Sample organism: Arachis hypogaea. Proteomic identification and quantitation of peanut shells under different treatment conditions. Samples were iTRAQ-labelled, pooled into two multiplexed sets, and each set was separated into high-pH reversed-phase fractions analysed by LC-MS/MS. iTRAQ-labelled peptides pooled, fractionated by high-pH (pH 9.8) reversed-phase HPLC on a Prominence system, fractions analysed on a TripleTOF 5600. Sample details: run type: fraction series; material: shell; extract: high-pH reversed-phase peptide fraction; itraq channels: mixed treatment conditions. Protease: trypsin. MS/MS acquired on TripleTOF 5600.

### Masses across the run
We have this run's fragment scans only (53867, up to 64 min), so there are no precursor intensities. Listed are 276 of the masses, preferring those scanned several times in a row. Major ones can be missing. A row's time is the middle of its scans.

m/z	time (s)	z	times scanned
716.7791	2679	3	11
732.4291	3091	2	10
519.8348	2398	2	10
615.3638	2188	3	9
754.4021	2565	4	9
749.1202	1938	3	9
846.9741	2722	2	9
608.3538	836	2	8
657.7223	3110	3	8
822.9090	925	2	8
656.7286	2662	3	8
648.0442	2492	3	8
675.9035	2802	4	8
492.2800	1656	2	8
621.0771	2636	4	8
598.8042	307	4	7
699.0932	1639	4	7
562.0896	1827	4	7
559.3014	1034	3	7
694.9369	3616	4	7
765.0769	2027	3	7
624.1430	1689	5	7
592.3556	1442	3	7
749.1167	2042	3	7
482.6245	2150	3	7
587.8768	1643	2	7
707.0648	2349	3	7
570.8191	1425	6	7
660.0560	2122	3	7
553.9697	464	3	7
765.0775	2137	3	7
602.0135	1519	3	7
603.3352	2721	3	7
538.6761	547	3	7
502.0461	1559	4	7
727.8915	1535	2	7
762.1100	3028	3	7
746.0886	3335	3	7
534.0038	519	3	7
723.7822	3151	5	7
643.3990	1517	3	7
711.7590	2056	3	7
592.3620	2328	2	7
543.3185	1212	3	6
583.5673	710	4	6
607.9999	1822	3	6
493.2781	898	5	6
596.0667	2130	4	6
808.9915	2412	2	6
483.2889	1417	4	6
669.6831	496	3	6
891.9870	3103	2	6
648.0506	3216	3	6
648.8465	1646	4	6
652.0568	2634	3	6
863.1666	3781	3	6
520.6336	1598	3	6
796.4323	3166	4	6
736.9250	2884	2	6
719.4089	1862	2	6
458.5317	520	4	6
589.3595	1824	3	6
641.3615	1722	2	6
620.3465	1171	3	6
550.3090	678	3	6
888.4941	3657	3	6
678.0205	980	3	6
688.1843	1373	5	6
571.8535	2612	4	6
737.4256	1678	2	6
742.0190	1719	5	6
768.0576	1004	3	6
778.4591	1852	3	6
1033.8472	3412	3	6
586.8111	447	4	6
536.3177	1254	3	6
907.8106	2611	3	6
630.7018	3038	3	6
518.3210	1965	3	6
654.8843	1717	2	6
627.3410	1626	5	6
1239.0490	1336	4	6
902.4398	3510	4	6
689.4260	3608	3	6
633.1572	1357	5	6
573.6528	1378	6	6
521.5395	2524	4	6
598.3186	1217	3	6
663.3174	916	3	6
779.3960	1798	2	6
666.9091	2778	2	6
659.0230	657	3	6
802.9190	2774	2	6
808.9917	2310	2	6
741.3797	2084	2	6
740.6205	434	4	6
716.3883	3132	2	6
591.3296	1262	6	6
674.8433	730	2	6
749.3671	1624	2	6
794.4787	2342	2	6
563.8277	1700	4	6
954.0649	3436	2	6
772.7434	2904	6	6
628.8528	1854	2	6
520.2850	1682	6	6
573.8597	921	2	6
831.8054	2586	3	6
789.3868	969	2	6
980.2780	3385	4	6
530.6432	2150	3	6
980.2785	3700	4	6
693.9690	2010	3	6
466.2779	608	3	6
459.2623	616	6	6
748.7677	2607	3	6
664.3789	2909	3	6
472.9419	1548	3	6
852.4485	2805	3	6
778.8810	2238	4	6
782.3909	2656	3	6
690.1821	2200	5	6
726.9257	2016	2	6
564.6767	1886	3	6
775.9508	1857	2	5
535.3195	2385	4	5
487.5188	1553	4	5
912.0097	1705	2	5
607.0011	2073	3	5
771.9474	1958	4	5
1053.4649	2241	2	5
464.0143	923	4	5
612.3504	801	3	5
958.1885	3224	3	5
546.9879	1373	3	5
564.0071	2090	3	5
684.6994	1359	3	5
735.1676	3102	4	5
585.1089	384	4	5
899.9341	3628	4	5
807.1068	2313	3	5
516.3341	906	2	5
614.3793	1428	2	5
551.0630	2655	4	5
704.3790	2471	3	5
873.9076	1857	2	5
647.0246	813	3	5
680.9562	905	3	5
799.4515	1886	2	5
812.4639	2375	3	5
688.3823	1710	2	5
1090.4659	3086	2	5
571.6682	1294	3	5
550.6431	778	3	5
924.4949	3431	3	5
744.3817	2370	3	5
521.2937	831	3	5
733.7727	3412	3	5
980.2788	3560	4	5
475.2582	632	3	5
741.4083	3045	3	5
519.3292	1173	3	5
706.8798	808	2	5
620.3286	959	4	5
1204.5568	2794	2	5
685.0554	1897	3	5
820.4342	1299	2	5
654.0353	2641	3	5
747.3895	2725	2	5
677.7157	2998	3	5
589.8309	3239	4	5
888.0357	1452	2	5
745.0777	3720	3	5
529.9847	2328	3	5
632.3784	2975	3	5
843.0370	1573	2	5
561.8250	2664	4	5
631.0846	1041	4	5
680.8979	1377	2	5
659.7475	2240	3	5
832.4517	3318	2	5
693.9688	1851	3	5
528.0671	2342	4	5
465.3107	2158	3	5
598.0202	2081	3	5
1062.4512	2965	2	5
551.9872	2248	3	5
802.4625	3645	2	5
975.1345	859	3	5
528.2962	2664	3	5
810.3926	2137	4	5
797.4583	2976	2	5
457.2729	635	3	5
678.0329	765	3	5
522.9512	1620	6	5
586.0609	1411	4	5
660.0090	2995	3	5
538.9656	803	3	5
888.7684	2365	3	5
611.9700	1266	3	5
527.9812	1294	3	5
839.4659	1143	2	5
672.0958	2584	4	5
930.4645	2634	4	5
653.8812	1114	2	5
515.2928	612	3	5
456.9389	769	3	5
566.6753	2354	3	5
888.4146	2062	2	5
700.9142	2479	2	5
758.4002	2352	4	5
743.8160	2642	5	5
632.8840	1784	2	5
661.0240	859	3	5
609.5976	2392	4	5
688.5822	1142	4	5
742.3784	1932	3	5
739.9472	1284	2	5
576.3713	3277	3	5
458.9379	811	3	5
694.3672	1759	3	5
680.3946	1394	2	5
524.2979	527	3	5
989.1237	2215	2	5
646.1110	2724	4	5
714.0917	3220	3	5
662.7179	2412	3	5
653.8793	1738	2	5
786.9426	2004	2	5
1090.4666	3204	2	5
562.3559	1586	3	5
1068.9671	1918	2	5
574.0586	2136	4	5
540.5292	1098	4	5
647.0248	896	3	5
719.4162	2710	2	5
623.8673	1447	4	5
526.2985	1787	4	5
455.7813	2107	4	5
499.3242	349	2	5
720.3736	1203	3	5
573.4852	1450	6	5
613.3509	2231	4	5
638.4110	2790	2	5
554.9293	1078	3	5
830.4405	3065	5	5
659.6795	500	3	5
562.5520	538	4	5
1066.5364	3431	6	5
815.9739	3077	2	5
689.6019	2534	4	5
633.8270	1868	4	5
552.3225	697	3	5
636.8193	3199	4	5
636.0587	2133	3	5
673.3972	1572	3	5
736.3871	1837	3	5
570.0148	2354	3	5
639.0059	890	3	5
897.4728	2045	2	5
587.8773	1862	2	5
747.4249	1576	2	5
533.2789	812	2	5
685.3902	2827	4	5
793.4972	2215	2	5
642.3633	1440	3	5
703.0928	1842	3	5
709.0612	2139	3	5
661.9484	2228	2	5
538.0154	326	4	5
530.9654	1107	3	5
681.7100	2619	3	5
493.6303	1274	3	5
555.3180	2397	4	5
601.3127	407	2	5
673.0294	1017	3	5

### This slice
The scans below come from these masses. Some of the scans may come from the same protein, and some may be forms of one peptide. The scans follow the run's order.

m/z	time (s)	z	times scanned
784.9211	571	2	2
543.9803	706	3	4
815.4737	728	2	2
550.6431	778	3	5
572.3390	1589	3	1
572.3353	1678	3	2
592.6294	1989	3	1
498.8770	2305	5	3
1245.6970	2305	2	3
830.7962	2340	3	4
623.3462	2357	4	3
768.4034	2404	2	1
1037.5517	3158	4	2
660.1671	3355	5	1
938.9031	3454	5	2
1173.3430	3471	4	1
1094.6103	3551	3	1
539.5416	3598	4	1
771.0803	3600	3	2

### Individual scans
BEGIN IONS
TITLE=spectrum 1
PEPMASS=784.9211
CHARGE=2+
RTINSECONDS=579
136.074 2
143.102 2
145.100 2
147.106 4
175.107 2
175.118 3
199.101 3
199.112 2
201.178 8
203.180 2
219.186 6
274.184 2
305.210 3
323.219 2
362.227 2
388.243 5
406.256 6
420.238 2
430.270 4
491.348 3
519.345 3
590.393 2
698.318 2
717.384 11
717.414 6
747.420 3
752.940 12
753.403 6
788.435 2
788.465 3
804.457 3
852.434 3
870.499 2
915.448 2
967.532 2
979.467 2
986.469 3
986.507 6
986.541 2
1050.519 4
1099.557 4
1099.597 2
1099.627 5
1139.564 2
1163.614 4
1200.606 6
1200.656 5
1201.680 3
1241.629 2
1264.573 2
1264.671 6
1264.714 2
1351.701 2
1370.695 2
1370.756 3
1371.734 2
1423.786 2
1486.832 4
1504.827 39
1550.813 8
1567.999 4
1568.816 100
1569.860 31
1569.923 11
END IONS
Assignment: [iTRAQ8plex]-TIAM[Oxidation]DGTEGVVR
Certainty: strong
Protein: ATP synthase subunit beta (Ahy_B09g099922, A0A444XW75)
Fragment assignments: 175.118 (y1) | 274.184 (y2) | 305.210 (cleaved tag) | 406.256 (b1) | 430.270 (y4) | 491.348 (a2) | 519.345 (b2) | 590.393 (b3) | 717.384 (y7) | 788.435 (b5-CH4SO) | 852.434 (b5) | 915.448 (y9-CH4SO) | 979.467 (y9) | 1139.564 (b8) | 1568.816 (p)

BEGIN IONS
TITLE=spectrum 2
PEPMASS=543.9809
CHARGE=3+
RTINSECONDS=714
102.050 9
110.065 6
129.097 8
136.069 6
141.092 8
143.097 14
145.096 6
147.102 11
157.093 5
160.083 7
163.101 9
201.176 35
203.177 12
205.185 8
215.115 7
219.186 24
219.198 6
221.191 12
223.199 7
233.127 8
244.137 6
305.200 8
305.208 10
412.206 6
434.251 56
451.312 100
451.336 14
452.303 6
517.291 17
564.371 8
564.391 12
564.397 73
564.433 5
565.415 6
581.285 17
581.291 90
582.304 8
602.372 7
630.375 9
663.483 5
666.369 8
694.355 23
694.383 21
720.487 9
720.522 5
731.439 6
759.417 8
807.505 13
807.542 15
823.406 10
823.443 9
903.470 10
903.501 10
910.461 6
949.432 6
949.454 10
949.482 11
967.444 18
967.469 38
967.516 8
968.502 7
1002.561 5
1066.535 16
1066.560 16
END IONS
Assignment: [iTRAQ8plex]-EM[Oxidation]IESGVIK[iTRAQ8plex]
Certainty: very strong
Protein: ATP synthase subunit beta (Ahy_B09g099922, A0A444XW75)
Fragment assignments: 434.251 (b1) | 451.312 (y1) | 517.291 (b2-CH4SO) | 564.397 (y2) | 581.291 (b2) | 630.375 (b3-CH4SO) | 663.483 (y3) | 666.369 (a3) | 694.383 (b3) | 720.487 (y4) | 759.417 (b4-CH4SO) | 823.406 (b4) | 903.470 (b6-CH4SO) | 910.461 (b5) | 949.454 (b6-H2O) | 967.469 (b6) | 1066.535 (b7)

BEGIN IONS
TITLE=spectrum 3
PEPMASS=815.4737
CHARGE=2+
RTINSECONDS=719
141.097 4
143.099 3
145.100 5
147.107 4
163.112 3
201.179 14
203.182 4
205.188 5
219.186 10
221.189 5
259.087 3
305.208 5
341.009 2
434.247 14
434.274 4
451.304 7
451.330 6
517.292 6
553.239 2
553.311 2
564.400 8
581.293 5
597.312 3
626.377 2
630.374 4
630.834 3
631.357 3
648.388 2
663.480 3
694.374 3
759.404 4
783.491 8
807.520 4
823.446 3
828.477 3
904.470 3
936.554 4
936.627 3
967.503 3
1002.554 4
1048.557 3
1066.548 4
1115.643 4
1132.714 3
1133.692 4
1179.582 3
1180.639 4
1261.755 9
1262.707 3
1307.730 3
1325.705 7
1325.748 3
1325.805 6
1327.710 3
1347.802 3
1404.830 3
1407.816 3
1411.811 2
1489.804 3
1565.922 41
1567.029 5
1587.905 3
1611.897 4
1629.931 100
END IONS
Same neutral mass as scan 2, at another charge and at about the same time. The peaks in common include scan 2's b1, b2, b3, b7, y2 and y3.
Assignment: [iTRAQ8plex]-EM[Oxidation]IESGVIK[iTRAQ8plex]
Certainty: strong
Protein: ATP synthase subunit beta (Ahy_B09g099922, A0A444XW75)
Fragment assignments: 434.247 (b1) | 517.292 (b2-CH4SO) | 564.400 (y2) | 581.293 (b2) | 630.374 (b3-CH4SO) | 663.480 (y3) | 694.374 (b3) | 807.520 (y5) | 936.554 (y6) | 1066.548 (b7) | 1629.931 (p)

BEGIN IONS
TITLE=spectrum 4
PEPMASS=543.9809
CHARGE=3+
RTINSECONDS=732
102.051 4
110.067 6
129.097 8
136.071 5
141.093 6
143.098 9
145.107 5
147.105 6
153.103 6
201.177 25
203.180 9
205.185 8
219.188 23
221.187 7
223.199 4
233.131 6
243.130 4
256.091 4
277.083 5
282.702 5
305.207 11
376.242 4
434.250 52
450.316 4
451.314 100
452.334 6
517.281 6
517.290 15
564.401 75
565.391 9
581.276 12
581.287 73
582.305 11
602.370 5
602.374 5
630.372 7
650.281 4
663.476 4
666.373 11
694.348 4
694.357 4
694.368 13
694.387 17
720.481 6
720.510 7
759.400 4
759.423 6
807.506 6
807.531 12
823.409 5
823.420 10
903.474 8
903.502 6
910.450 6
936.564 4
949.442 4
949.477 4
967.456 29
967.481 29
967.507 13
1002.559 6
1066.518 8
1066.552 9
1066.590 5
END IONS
The same precursor as scan 2 and at about the same time. The peaks in common include scan 2's b4, b5, b6, b7, y1, y2, y3 and y4.
Assignment: [iTRAQ8plex]-EM[Oxidation]IESGVIK[iTRAQ8plex]
Certainty: very strong
Protein: ATP synthase subunit beta (Ahy_B09g099922, A0A444XW75)
Fragment assignments: 282.702 (y2++) | 434.250 (b1) | 451.314 (y1) | 517.290 (b2-CH4SO) | 564.401 (y2) | 581.287 (b2) | 630.372 (b3-CH4SO) | 663.476 (y3) | 666.373 (a3) | 694.368 (b3) | 720.481 (y4) | 807.531 (y5) | 823.420 (b4) | 903.474 (b6-CH4SO) | 910.450 (b5) | 936.564 (y6) | 949.477 (b6-H2O) | 967.481 (b6) | 1066.552 (b7)

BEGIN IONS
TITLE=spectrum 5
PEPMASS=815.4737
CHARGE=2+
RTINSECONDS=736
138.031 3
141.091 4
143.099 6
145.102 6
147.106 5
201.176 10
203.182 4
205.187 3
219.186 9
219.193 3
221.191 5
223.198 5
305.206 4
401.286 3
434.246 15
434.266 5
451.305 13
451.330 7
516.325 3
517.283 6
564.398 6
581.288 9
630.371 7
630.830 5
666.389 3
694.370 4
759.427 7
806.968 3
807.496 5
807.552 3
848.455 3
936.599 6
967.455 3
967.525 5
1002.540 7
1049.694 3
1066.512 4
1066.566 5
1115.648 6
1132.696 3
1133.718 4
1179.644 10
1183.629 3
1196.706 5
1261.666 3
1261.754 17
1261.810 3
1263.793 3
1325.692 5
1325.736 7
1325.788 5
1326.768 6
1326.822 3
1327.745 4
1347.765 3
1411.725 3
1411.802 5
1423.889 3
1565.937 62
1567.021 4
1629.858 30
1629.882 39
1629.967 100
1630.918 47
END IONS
Same precursor as scan 3 and at about the same time. Recurring here: scan 3's b1, b2, b3 and y2.
Assignment: [iTRAQ8plex]-EM[Oxidation]IESGVIK[iTRAQ8plex]
Certainty: strong
Protein: ATP synthase subunit beta (Ahy_B09g099922, A0A444XW75)
Fragment assignments: 434.246 (b1) | 516.325 (y7-H2O++) | 564.398 (y2) | 581.288 (b2) | 630.371 (b3-CH4SO) | 666.389 (a3) | 694.370 (b3) | 806.968 (p-NH3++) | 967.455 (b6) | 1002.540 (b7-CH4SO) | 1066.512 (b7) | 1179.644 (b8) | 1196.706 (y8)

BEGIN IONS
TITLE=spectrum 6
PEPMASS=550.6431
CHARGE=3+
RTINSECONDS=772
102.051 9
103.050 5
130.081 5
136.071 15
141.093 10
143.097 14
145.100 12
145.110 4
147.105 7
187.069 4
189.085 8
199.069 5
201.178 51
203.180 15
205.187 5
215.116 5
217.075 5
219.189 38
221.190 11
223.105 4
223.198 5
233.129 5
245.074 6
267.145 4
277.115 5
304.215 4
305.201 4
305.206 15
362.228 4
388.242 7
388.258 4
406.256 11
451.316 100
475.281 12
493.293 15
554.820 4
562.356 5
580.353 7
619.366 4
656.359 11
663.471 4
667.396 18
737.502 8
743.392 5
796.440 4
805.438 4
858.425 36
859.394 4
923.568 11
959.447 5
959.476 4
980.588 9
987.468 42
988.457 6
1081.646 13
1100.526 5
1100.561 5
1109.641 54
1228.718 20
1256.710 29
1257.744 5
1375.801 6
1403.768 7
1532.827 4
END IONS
Assignment: no reliable match

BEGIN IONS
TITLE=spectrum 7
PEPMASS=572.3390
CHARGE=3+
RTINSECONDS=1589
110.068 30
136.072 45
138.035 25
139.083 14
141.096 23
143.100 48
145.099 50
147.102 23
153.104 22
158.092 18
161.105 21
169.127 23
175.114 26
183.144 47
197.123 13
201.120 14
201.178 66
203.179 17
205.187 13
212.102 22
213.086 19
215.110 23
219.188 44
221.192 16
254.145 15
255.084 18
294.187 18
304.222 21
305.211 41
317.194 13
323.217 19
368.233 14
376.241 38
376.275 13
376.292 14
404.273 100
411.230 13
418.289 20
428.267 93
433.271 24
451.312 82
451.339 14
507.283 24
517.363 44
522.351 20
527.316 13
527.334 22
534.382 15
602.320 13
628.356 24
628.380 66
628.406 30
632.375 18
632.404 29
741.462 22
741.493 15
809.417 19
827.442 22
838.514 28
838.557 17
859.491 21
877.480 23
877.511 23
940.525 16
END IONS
Assignment: [iTRAQ8plex]-VLN[Deamidated]TGSPITVPVGR
Certainty: very strong
Protein: ATP synthase subunit beta (Ahy_B09g099922, A0A444XW75)
Fragment assignments: 158.092 (y1-NH3) | 215.110 (y2-NH3) | 305.211 (cleaved tag) | 376.292 (a1) | 404.273 (b1) | 411.230 (y4-NH3) | 428.267 (y4) | 517.363 (b2) | 527.334 (y5) | 628.380 (y6) | 632.404 (b3) | 741.462 (y7) | 838.514 (y8) | 859.491 (b6-H2O) | 877.480 (b6)

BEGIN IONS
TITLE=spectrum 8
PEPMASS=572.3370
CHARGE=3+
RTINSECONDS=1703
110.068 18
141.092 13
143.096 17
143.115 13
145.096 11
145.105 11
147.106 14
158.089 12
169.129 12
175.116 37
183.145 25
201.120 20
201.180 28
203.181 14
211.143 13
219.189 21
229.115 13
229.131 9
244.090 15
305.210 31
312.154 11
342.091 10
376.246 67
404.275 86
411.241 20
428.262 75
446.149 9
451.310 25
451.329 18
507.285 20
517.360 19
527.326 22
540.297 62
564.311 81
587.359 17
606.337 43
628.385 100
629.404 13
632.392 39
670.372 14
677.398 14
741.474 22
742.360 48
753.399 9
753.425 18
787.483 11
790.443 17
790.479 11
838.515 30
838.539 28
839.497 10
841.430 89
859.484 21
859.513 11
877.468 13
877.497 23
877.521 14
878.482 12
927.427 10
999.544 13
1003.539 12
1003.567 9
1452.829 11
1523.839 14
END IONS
The same precursor as scan 7, but 2 min later. Recurring here: scan 7's b2, b3, b6, y4, y5, y6, y7 and y8.
Assignment: [iTRAQ8plex]-VLN[Deamidated]TGSPITVPVGR
Certainty: very strong
Protein: ATP synthase subunit beta (Ahy_B09g099922, A0A444XW75)
Fragment assignments: 175.116 (y1) | 404.275 (b1) | 411.241 (y4-NH3) | 428.262 (y4) | 517.360 (b2) | 527.326 (y5) | 628.385 (y6) | 632.392 (b3) | 741.474 (y7) | 838.515 (y8) | 859.484 (b6-H2O) | 877.497 (b6) | 1523.839 (b13-NH3)

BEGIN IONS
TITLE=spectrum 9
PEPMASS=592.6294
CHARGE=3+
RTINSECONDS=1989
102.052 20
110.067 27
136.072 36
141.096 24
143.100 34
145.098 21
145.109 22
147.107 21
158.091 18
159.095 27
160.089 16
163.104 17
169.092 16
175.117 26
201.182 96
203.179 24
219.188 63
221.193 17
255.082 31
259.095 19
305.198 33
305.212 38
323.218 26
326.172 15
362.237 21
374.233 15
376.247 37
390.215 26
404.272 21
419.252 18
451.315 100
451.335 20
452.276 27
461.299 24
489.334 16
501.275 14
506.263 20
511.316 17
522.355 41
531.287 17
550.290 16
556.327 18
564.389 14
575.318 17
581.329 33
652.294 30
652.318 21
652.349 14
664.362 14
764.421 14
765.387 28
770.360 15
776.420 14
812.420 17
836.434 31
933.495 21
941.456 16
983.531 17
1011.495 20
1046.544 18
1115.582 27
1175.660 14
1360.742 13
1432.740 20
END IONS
Assignment: [iTRAQ8plex]-FETEEAIFDSQR
Certainty: very strong
Protein: PX domain-containing protein (Ahy_A07g031795, A0A445C510)
Fragment assignments: 158.091 (y1-NH3) | 175.117 (y1) | 305.212 (cleaved tag) | 390.215 (y3) | 452.276 (b1) | 581.329 (b2) | 652.294 (y5) | 664.362 (b3-H2O) | 765.387 (y6) | 836.434 (y7) | 1011.495 (b6)

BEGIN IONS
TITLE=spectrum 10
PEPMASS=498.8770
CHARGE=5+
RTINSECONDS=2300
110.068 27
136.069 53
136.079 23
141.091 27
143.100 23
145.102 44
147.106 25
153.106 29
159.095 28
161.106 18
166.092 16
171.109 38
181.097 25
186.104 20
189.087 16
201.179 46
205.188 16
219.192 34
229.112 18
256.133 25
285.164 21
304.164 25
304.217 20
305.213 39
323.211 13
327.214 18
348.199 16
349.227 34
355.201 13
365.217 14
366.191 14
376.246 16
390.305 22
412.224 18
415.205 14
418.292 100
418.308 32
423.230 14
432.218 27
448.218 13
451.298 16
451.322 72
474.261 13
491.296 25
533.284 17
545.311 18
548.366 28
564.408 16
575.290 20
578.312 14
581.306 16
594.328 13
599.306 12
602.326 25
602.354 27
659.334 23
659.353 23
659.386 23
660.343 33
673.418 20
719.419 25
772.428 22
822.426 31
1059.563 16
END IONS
Assignment: [iTRAQ8plex]-IPSAVGYQPTLATDLGGLQER
Certainty: strong
Protein: ATP synthase subunit beta (Ahy_B09g099922, A0A444XW75)
Fragment assignments: 304.164 (y2) | 305.213 (cleaved tag) | 355.201 (int(PSAV)) | 390.305 (a1) | 418.292 (b1) | 432.218 (y3) | 448.218 (int(VGYQ)) | 545.311 (y4) | 578.312 (y11-NH3++) | 599.306 (int(PTLATD)) | 602.326 (y5) | 659.353 (y6) | 673.418 (b4) | 772.428 (y7) | 822.426 (y15-H2O++) | 1059.563 (y10)

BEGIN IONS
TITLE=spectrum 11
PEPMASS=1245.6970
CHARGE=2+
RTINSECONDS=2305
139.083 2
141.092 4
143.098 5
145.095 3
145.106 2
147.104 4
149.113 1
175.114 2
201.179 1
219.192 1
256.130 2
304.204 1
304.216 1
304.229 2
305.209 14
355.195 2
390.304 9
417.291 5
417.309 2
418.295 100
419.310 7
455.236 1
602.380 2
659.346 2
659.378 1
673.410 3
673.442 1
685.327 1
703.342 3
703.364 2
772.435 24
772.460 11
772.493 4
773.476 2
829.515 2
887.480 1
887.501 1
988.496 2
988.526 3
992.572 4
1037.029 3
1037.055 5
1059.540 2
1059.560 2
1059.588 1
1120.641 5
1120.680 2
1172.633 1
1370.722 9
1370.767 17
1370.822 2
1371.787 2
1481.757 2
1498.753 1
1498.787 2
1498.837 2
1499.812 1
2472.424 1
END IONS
The same neutral mass as scan 10, at another charge and at about the same time. Recurring here: that scan's b1, b4, y6, y7 and y10.
Assignment: [iTRAQ8plex]-IPSAVGYQPTLATDLGGLQER
Certainty: very strong
Protein: ATP synthase subunit beta (Ahy_B09g099922, A0A444XW75)
Fragment assignments: 256.130 (int(PSA)) | 355.195 (int(PSAV)) | 390.304 (a1) | 418.295 (b1) | 602.380 (b3) | 659.346 (y6) | 673.410 (b4) | 772.435 (y7) | 772.493 (b5) | 829.515 (b6) | 988.496 (y9) | 992.572 (b7) | 1037.029 (y20++) | 1059.540 (y10) | 1120.641 (b8) | 1172.633 (y11) | 1370.722 (y13) | 1481.757 (y14-NH3) | 1498.787 (y14)

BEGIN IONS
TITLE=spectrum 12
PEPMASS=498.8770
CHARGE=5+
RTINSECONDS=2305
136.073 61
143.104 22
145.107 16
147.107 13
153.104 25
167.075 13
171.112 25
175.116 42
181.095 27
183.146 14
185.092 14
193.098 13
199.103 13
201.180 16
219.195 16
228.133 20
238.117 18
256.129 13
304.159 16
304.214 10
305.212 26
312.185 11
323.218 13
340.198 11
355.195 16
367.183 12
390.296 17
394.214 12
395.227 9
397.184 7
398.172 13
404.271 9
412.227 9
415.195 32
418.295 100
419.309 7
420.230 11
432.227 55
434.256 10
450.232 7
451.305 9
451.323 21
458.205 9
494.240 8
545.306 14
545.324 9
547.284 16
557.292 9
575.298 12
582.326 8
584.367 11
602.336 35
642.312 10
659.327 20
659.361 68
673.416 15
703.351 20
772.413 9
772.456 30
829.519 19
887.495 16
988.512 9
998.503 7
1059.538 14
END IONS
The same precursor as scan 10 and at about the same time. Recurring here: that scan's b1, b4, y2, y3, y4 and y5.
Assignment: [iTRAQ8plex]-IPSAVGYQPTLATDLGGLQER
Certainty: very strong
Protein: ATP synthase subunit beta (Ahy_B09g099922, A0A444XW75)
Fragment assignments: 175.116 (y1) | 228.133 (int(AVG)) | 238.117 (int(PSA-H2O)) | 256.129 (int(PSA)) | 304.159 (y2) | 305.212 (cleaved tag) | 355.195 (int(PSAV)) | 390.296 (a1) | 415.195 (y3-NH3) | 418.295 (b1) | 432.227 (y3) | 545.306 (y4) | 584.367 (b3-H2O) | 602.336 (y5) | 642.312 (y6-NH3) | 673.416 (b4) | 829.519 (b6) | 988.512 (y9) | 1059.538 (y10)

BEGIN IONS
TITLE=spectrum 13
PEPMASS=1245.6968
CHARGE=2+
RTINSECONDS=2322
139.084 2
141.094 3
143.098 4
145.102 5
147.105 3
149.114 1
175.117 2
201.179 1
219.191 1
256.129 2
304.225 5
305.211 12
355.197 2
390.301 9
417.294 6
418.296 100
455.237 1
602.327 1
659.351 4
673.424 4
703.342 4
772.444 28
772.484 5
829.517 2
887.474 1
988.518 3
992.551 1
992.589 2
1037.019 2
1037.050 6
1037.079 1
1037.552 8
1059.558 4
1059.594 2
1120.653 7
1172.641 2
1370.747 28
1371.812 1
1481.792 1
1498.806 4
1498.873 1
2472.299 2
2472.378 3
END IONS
Same precursor as scan 11 and at about the same time. Recurring here: scan 11's y6, y7, y9, y10, y11, y13, y14 and y20++.
Assignment: [iTRAQ8plex]-IPSAVGYQPTLATDLGGLQER
Certainty: very strong
Protein: ATP synthase subunit beta (Ahy_B09g099922, A0A444XW75)
Fragment assignments: 175.117 (y1) | 390.301 (a1) | 418.296 (b1) | 602.327 (y5) | 659.351 (y6) | 673.424 (b4) | 772.444 (y7) | 772.484 (b5) | 829.517 (b6) | 887.474 (y8) | 988.518 (y9) | 992.589 (b7) | 1037.019 (y20++) | 1059.558 (y10) | 1120.653 (b8) | 1172.641 (y11) | 1370.747 (y13) | 1481.792 (y14-NH3) | 1498.806 (y14)

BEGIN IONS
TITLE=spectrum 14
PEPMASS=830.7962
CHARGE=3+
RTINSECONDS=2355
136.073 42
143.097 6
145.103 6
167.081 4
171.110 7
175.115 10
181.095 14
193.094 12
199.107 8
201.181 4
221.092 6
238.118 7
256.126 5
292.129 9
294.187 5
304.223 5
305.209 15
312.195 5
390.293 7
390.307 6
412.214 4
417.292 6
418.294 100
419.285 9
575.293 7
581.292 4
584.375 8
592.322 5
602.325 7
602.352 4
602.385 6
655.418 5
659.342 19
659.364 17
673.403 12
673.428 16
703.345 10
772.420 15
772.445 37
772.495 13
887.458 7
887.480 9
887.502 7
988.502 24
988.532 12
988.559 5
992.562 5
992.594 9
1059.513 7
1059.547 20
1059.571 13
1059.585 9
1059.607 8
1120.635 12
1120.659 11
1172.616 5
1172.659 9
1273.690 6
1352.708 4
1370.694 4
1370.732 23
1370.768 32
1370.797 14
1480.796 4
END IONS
The same neutral mass as scan 13, in a different charge state. Recurring here: that scan's b8, y5, y6, y8, y9, y10, y11 and y13.
Assignment: [iTRAQ8plex]-IPSAVGYQPTLATDLGGLQER
Certainty: very strong
Protein: ATP synthase subunit beta (Ahy_B09g099922, A0A444XW75)
Fragment assignments: 136.073 (Imm-Y) | 199.107 (int(PT)) | 221.092 (int(GY)) | 292.129 (int(YQ)) | 390.307 (a1) | 418.294 (b1) | 584.375 (b3-H2O) | 602.325 (y5) | 602.385 (b3) | 655.418 (b4-H2O) | 659.342 (y6) | 673.428 (b4) | 772.420 (y7) | 772.495 (b5) | 887.458 (y8) | 988.502 (y9) | 992.562 (b7) | 1059.547 (y10) | 1120.635 (b8) | 1172.616 (y11) | 1273.690 (y12) | 1352.708 (y13-H2O) | 1370.732 (y13) | 1480.796 (y14-H2O)

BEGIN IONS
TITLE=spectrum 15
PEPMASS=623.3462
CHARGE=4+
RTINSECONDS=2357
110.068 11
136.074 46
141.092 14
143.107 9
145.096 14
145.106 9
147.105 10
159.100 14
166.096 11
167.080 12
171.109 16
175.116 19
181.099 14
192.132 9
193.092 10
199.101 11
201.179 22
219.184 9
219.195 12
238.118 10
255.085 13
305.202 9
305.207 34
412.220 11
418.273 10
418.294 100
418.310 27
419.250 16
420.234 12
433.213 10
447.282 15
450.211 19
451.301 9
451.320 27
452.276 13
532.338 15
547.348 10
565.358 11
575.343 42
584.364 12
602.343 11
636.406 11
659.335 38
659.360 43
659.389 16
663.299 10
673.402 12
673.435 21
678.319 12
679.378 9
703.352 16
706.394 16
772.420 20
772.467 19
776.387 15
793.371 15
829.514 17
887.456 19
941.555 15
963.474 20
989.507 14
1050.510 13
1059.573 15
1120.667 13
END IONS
The same neutral mass as scan 10, in a different charge state. Recurring here: that scan's b1, b4 and y7.
Assignment: [iTRAQ8plex]-IPSAVGYQPTLATDLGGLQER
Certainty: strong
Protein: ATP synthase subunit beta (Ahy_B09g099922, A0A444XW75)
Fragment assignments: 136.074 (Imm-Y) | 175.116 (y1) | 305.207 (cleaved tag) | 418.294 (b1) | 584.364 (b3-H2O) | 659.335 (y6) | 673.402 (b4) | 772.420 (y7) | 772.467 (b5) | 829.514 (b6) | 887.456 (y8)

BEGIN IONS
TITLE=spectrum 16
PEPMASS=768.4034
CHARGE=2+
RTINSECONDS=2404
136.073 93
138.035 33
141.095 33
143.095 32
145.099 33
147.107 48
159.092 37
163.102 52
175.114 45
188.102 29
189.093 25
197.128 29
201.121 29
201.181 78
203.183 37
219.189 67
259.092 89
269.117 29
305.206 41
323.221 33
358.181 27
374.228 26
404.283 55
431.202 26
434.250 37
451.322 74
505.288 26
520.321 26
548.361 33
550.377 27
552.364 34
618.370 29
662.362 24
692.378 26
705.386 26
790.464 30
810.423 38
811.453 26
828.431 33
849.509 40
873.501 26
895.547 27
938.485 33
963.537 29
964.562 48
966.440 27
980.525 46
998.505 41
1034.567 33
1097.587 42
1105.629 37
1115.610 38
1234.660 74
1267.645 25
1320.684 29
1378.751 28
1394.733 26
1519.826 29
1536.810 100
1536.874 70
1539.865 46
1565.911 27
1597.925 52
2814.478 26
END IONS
Assignment: no peptide assigned

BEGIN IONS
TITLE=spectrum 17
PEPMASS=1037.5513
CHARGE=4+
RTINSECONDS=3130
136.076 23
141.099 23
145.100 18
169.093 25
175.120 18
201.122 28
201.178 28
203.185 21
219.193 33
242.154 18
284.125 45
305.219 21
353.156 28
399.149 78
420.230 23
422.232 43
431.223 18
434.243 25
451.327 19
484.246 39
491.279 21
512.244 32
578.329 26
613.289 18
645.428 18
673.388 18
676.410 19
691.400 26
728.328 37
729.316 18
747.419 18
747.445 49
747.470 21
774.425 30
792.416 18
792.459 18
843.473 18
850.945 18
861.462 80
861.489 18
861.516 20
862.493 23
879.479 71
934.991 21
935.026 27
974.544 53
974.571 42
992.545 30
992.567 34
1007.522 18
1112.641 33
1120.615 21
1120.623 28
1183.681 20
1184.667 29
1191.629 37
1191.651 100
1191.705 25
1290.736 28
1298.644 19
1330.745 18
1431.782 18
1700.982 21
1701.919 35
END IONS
Assignment: [iTRAQ8plex]-PVHSHSLQNLQAQAPLTESERM[Oxidation]SLQDEIERLNR
Certainty: very weak
Close rivals: [iTRAQ8plex]-KGSITSVQAIYVPADDLTDPAPATTFAHLDATTVLSR (very weak)
Fragment assignments (top candidate): 175.120 (y1) | 862.493 (b5)

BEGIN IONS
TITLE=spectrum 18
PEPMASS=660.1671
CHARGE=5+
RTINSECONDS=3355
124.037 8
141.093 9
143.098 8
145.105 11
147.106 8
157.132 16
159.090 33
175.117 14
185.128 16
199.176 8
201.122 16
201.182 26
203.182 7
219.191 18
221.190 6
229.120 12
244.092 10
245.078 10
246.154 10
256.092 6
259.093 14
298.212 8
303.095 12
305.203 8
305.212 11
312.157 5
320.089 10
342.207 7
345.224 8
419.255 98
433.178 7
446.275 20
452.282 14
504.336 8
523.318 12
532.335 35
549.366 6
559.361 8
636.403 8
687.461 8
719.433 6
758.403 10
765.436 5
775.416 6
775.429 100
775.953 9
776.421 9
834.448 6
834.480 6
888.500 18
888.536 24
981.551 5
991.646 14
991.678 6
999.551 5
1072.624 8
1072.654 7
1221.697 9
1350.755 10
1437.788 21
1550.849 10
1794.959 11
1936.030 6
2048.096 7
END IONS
Assignment: [iTRAQ8plex]-NLQDIIAILGM[Oxidation]DELSEDDK[iTRAQ8plex]LTVAR
Certainty: very strong
Protein: ATP synthase subunit beta (Ahy_B09g099922, A0A444XW75)
Fragment assignments: 157.132 (int(IA-CO)) | 175.117 (y1) | 185.128 (int(IA)) | 201.122 (int(LS)) | 229.120 (int(DI)) | 244.092 (int(QD)) | 245.078 (int(DE)) | 246.154 (y2) | 298.212 (int(IIA)) | 305.212 (cleaved tag) | 320.089 (int(GM[Oxidation]D)) | 345.224 (y3) | 419.255 (b1) | 446.275 (y4) | 504.336 (a2) | 532.335 (b2) | 559.361 (y5) | 758.403 (b4-NH3) | 775.429 (b4) | 775.953 (y11++) | 888.500 (b5) | 991.646 (y6) | 1072.624 (b7) | 1221.697 (y8) | 1350.755 (y9) | 1437.788 (y10) | 1550.849 (y11) | 1794.959 (y13)

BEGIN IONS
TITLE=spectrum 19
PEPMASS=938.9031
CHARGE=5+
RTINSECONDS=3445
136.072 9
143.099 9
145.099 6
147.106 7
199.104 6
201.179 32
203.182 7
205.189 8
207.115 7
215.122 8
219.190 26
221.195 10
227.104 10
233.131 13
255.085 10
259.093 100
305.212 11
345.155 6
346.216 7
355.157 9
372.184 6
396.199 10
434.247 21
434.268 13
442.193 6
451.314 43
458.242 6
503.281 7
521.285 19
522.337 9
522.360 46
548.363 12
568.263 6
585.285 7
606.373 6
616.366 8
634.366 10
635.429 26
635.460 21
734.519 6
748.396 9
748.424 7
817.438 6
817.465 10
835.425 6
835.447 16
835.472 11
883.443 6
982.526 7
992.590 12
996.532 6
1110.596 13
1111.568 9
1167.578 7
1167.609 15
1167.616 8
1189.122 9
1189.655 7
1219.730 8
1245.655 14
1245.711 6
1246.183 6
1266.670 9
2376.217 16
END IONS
Assignment: [iTRAQ8plex]-ESINSFQGVLDGK[iTRAQ8plex]YDDLPEQSFYMVGGIEEVIAK[iTRAQ8plex]
Certainty: strong
Protein: ATP synthase subunit beta (Ahy_B09g099922, A0A444XW75)
Fragment assignments: 305.212 (cleaved tag) | 434.247 (b1) | 442.193 (int(PEQS)) | 451.314 (y1) | 503.281 (b2-H2O) | 521.285 (b2) | 522.360 (y2) | 606.373 (a3) | 616.366 (b3-H2O) | 634.366 (b3) | 635.429 (y3) | 734.519 (y4) | 748.424 (b4) | 817.438 (b5-H2O) | 835.447 (b5) | 982.526 (b6) | 992.590 (y6) | 1167.609 (b8) | 1189.122 (b16++) | 1219.730 (y9) | 1245.655 (b17++) | 1266.670 (b9)

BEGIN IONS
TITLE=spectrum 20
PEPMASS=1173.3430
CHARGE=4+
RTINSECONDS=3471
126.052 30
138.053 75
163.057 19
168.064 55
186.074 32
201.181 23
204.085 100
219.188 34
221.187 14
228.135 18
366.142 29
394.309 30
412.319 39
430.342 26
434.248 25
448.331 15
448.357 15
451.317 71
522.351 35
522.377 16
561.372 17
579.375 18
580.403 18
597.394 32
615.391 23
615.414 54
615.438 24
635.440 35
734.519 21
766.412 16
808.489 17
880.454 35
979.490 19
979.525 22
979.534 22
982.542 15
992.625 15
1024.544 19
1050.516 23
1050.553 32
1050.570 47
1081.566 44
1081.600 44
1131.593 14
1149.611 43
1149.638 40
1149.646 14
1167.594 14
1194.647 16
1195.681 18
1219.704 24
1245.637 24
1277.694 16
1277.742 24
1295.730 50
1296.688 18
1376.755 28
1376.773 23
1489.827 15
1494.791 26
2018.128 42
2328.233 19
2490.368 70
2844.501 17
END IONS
Same neutral mass as scan 19, in a different charge state and at about the same time. The peaks in common include that scan's b1, b8, b17++, y1, y2, y3, y4 and y9.
Assignment: [iTRAQ8plex]-ESINSFQGVLDGK[iTRAQ8plex]YDDLPEQSFYMVGGIEEVIAK[iTRAQ8plex]
Certainty: strong
Protein: ATP synthase subunit beta (Ahy_B09g099922, A0A444XW75)
Fragment assignments: 434.248 (b1) | 451.317 (y1) | 522.351 (y2) | 635.440 (y3) | 734.519 (y4) | 979.525 (y15-NH3++) | 1131.593 (b15++) | 1167.594 (b8) | 1219.704 (y9) | 1245.637 (b17++) | 1494.791 (b11) | 2844.501 (b20)

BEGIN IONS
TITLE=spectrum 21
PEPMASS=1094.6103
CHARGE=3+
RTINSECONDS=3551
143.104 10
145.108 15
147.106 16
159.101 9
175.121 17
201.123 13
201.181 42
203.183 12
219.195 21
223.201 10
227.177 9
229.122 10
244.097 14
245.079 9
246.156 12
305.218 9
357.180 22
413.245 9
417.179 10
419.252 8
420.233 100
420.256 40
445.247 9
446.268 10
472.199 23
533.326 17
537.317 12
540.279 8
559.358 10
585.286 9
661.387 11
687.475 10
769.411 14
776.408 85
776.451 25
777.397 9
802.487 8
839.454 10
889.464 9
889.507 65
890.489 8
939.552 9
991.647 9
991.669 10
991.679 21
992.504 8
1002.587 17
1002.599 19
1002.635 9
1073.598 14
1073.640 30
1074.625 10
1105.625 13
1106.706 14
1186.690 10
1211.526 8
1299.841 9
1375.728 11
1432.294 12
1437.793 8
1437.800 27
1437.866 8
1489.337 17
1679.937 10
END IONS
Compared with scan 18, this peptide measures about 14.99 Da lighter. Recurring here: scan 18's y1, y2, y4, y5, y6 and y10.
Assignment: [iTRAQ8plex]-N[Deamidated]LQDIIAILGMDELSEDDK[iTRAQ8plex]LTVAR
Certainty: very strong
Protein: ATP synthase subunit beta (Ahy_B09g099922, A0A444XW75)
Fragment assignments: 175.121 (y1) | 246.156 (y2) | 357.180 (int(LQD)) | 417.179 (int(LGMD)) | 420.233 (b1) | 446.268 (y4) | 533.326 (b2) | 559.358 (y5) | 661.387 (b3) | 776.408 (b4) | 776.451 (int(DDK[iTRAQ8plex]L)) | 889.464 (y13-NH3++) | 889.507 (b5) | 991.647 (y6) | 1002.587 (b6) | 1073.598 (b7) | 1186.690 (b8) | 1437.793 (y10) | 1679.937 (y12)

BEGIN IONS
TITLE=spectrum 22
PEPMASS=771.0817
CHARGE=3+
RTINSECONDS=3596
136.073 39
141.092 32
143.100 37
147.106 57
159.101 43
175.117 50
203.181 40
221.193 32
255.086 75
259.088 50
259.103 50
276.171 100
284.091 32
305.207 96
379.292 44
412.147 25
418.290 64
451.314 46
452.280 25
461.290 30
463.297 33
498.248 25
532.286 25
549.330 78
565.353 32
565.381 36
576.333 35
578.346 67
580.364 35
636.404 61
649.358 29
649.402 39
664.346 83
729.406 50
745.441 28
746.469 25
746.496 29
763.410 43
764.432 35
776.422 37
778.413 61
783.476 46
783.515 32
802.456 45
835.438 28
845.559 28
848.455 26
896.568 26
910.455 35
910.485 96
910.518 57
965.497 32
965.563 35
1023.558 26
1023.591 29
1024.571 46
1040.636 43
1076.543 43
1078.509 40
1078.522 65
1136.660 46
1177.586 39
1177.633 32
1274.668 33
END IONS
Assignment: [iTRAQ8plex]-RDAEGQDVLLFVDNIFR
Certainty: very strong
Protein: ATP synthase subunit beta (Ahy_B09g099922, A0A444XW75)
Fragment assignments: 175.117 (y1) | 532.286 (y4-NH3) | 576.333 (b2) | 664.346 (y5) | 763.410 (y6) | 776.422 (b4) | 910.485 (y7) | 1023.558 (y8) | 1076.543 (b7) | 1136.660 (y9)

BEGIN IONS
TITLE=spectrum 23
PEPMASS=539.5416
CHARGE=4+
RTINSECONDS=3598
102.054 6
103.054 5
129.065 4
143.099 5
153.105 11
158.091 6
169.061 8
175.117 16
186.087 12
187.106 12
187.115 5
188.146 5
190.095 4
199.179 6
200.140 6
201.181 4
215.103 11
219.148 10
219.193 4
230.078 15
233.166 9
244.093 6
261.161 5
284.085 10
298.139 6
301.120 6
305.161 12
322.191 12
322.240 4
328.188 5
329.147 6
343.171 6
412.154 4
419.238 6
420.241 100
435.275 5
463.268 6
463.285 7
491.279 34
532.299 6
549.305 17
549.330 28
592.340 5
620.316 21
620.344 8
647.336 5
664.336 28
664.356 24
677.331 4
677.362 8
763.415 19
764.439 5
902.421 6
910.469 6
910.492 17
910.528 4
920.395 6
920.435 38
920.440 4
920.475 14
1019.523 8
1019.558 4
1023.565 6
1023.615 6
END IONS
Relative to scan 22, this peptide measures about 156.09 Da lighter. The peaks in common include scan 22's y1, y5, y6, y7 and y8. Shifted by that mass: scan 22's b2 to 420.241 (b1 here).
Assignment: [iTRAQ8plex]-DAEGQDVLLFVDNIFR
Certainty: very strong
Protein: ATP synthase subunit beta (Ahy_B09g099922, A0A444XW75)
Fragment assignments: 102.054 (Imm-E) | 158.091 (y1-NH3) | 175.117 (y1) | 186.087 (int(GQ)) | 215.103 (int(DV)) | 230.078 (int(DN)) | 233.166 (int(LF-CO)) | 244.093 (int(QD)) | 261.161 (int(LF)) | 305.161 (y2-NH3) | 322.191 (y2) | 328.188 (int(DVL)) | 329.147 (int(VDN)) | 420.241 (b1) | 435.275 (y3) | 463.285 (a2) | 491.279 (b2) | 549.305 (y4) | 620.316 (b3) | 664.336 (y5) | 677.331 (b4) | 763.415 (y6) | 902.421 (b6-H2O) | 910.469 (y7) | 920.435 (b6) | 1023.565 (y8)

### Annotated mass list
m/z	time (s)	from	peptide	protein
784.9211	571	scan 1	[iTRAQ8plex]-TIAM[Oxidation]DGTEGVVR	ATP synthase subunit beta (A0A444XW75)
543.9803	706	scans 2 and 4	[iTRAQ8plex]-EM[Oxidation]IESGVIK[iTRAQ8plex]	ATP synthase subunit beta (A0A444XW75)
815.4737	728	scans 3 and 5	[iTRAQ8plex]-EM[Oxidation]IESGVIK[iTRAQ8plex]	ATP synthase subunit beta (A0A444XW75)
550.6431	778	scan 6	unlabelled	-
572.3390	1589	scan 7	[iTRAQ8plex]-VLN[Deamidated]TGSPITVPVGR	ATP synthase subunit beta (A0A444XW75)
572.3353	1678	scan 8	[iTRAQ8plex]-VLN[Deamidated]TGSPITVPVGR	ATP synthase subunit beta (A0A444XW75)
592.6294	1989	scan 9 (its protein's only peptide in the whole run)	[iTRAQ8plex]-FETEEAIFDSQR	PX domain-containing protein (A0A445C510) (rests on one peptide)
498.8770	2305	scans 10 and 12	[iTRAQ8plex]-IPSAVGYQPTLATDLGGLQER	ATP synthase subunit beta (A0A444XW75)
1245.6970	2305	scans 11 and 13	[iTRAQ8plex]-IPSAVGYQPTLATDLGGLQER	ATP synthase subunit beta (A0A444XW75)
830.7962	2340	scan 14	[iTRAQ8plex]-IPSAVGYQPTLATDLGGLQER	ATP synthase subunit beta (A0A444XW75)
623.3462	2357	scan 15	[iTRAQ8plex]-IPSAVGYQPTLATDLGGLQER	ATP synthase subunit beta (A0A444XW75)
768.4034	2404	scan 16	unlabelled	-
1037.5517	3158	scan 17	[iTRAQ8plex]-PVHSHSLQNLQAQAPLTESERM[Oxidation]SLQDEIERLNR (only a guess)	-
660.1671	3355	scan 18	[iTRAQ8plex]-NLQDIIAILGM[Oxidation]DELSEDDK[iTRAQ8plex]LTVAR	ATP synthase subunit beta (A0A444XW75)
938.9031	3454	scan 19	[iTRAQ8plex]-ESINSFQGVLDGK[iTRAQ8plex]YDDLPEQSFYMVGGIEEVIAK[iTRAQ8plex]	ATP synthase subunit beta (A0A444XW75)
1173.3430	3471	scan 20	[iTRAQ8plex]-ESINSFQGVLDGK[iTRAQ8plex]YDDLPEQSFYMVGGIEEVIAK[iTRAQ8plex]	ATP synthase subunit beta (A0A444XW75)
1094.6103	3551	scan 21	[iTRAQ8plex]-N[Deamidated]LQDIIAILGMDELSEDDK[iTRAQ8plex]LTVAR	ATP synthase subunit beta (A0A444XW75)
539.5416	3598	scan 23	[iTRAQ8plex]-DAEGQDVLLFVDNIFR	ATP synthase subunit beta (A0A444XW75)
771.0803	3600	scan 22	[iTRAQ8plex]-RDAEGQDVLLFVDNIFR	ATP synthase subunit beta (A0A444XW75)

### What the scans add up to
- Scans 1, 2, 3, 4, 5, 7, 8, 10, 11, 12, 13, 14, 15, 18, 19, 20, 21, 22 and 23: 8 peptides of ATP synthase subunit beta (Ahy_B09g099922, A0A444XW75). These scans cover residues 139-150, 154-167, 288-296, 335-351, 366-386, 474-497 and 527-560 of its 570 residues.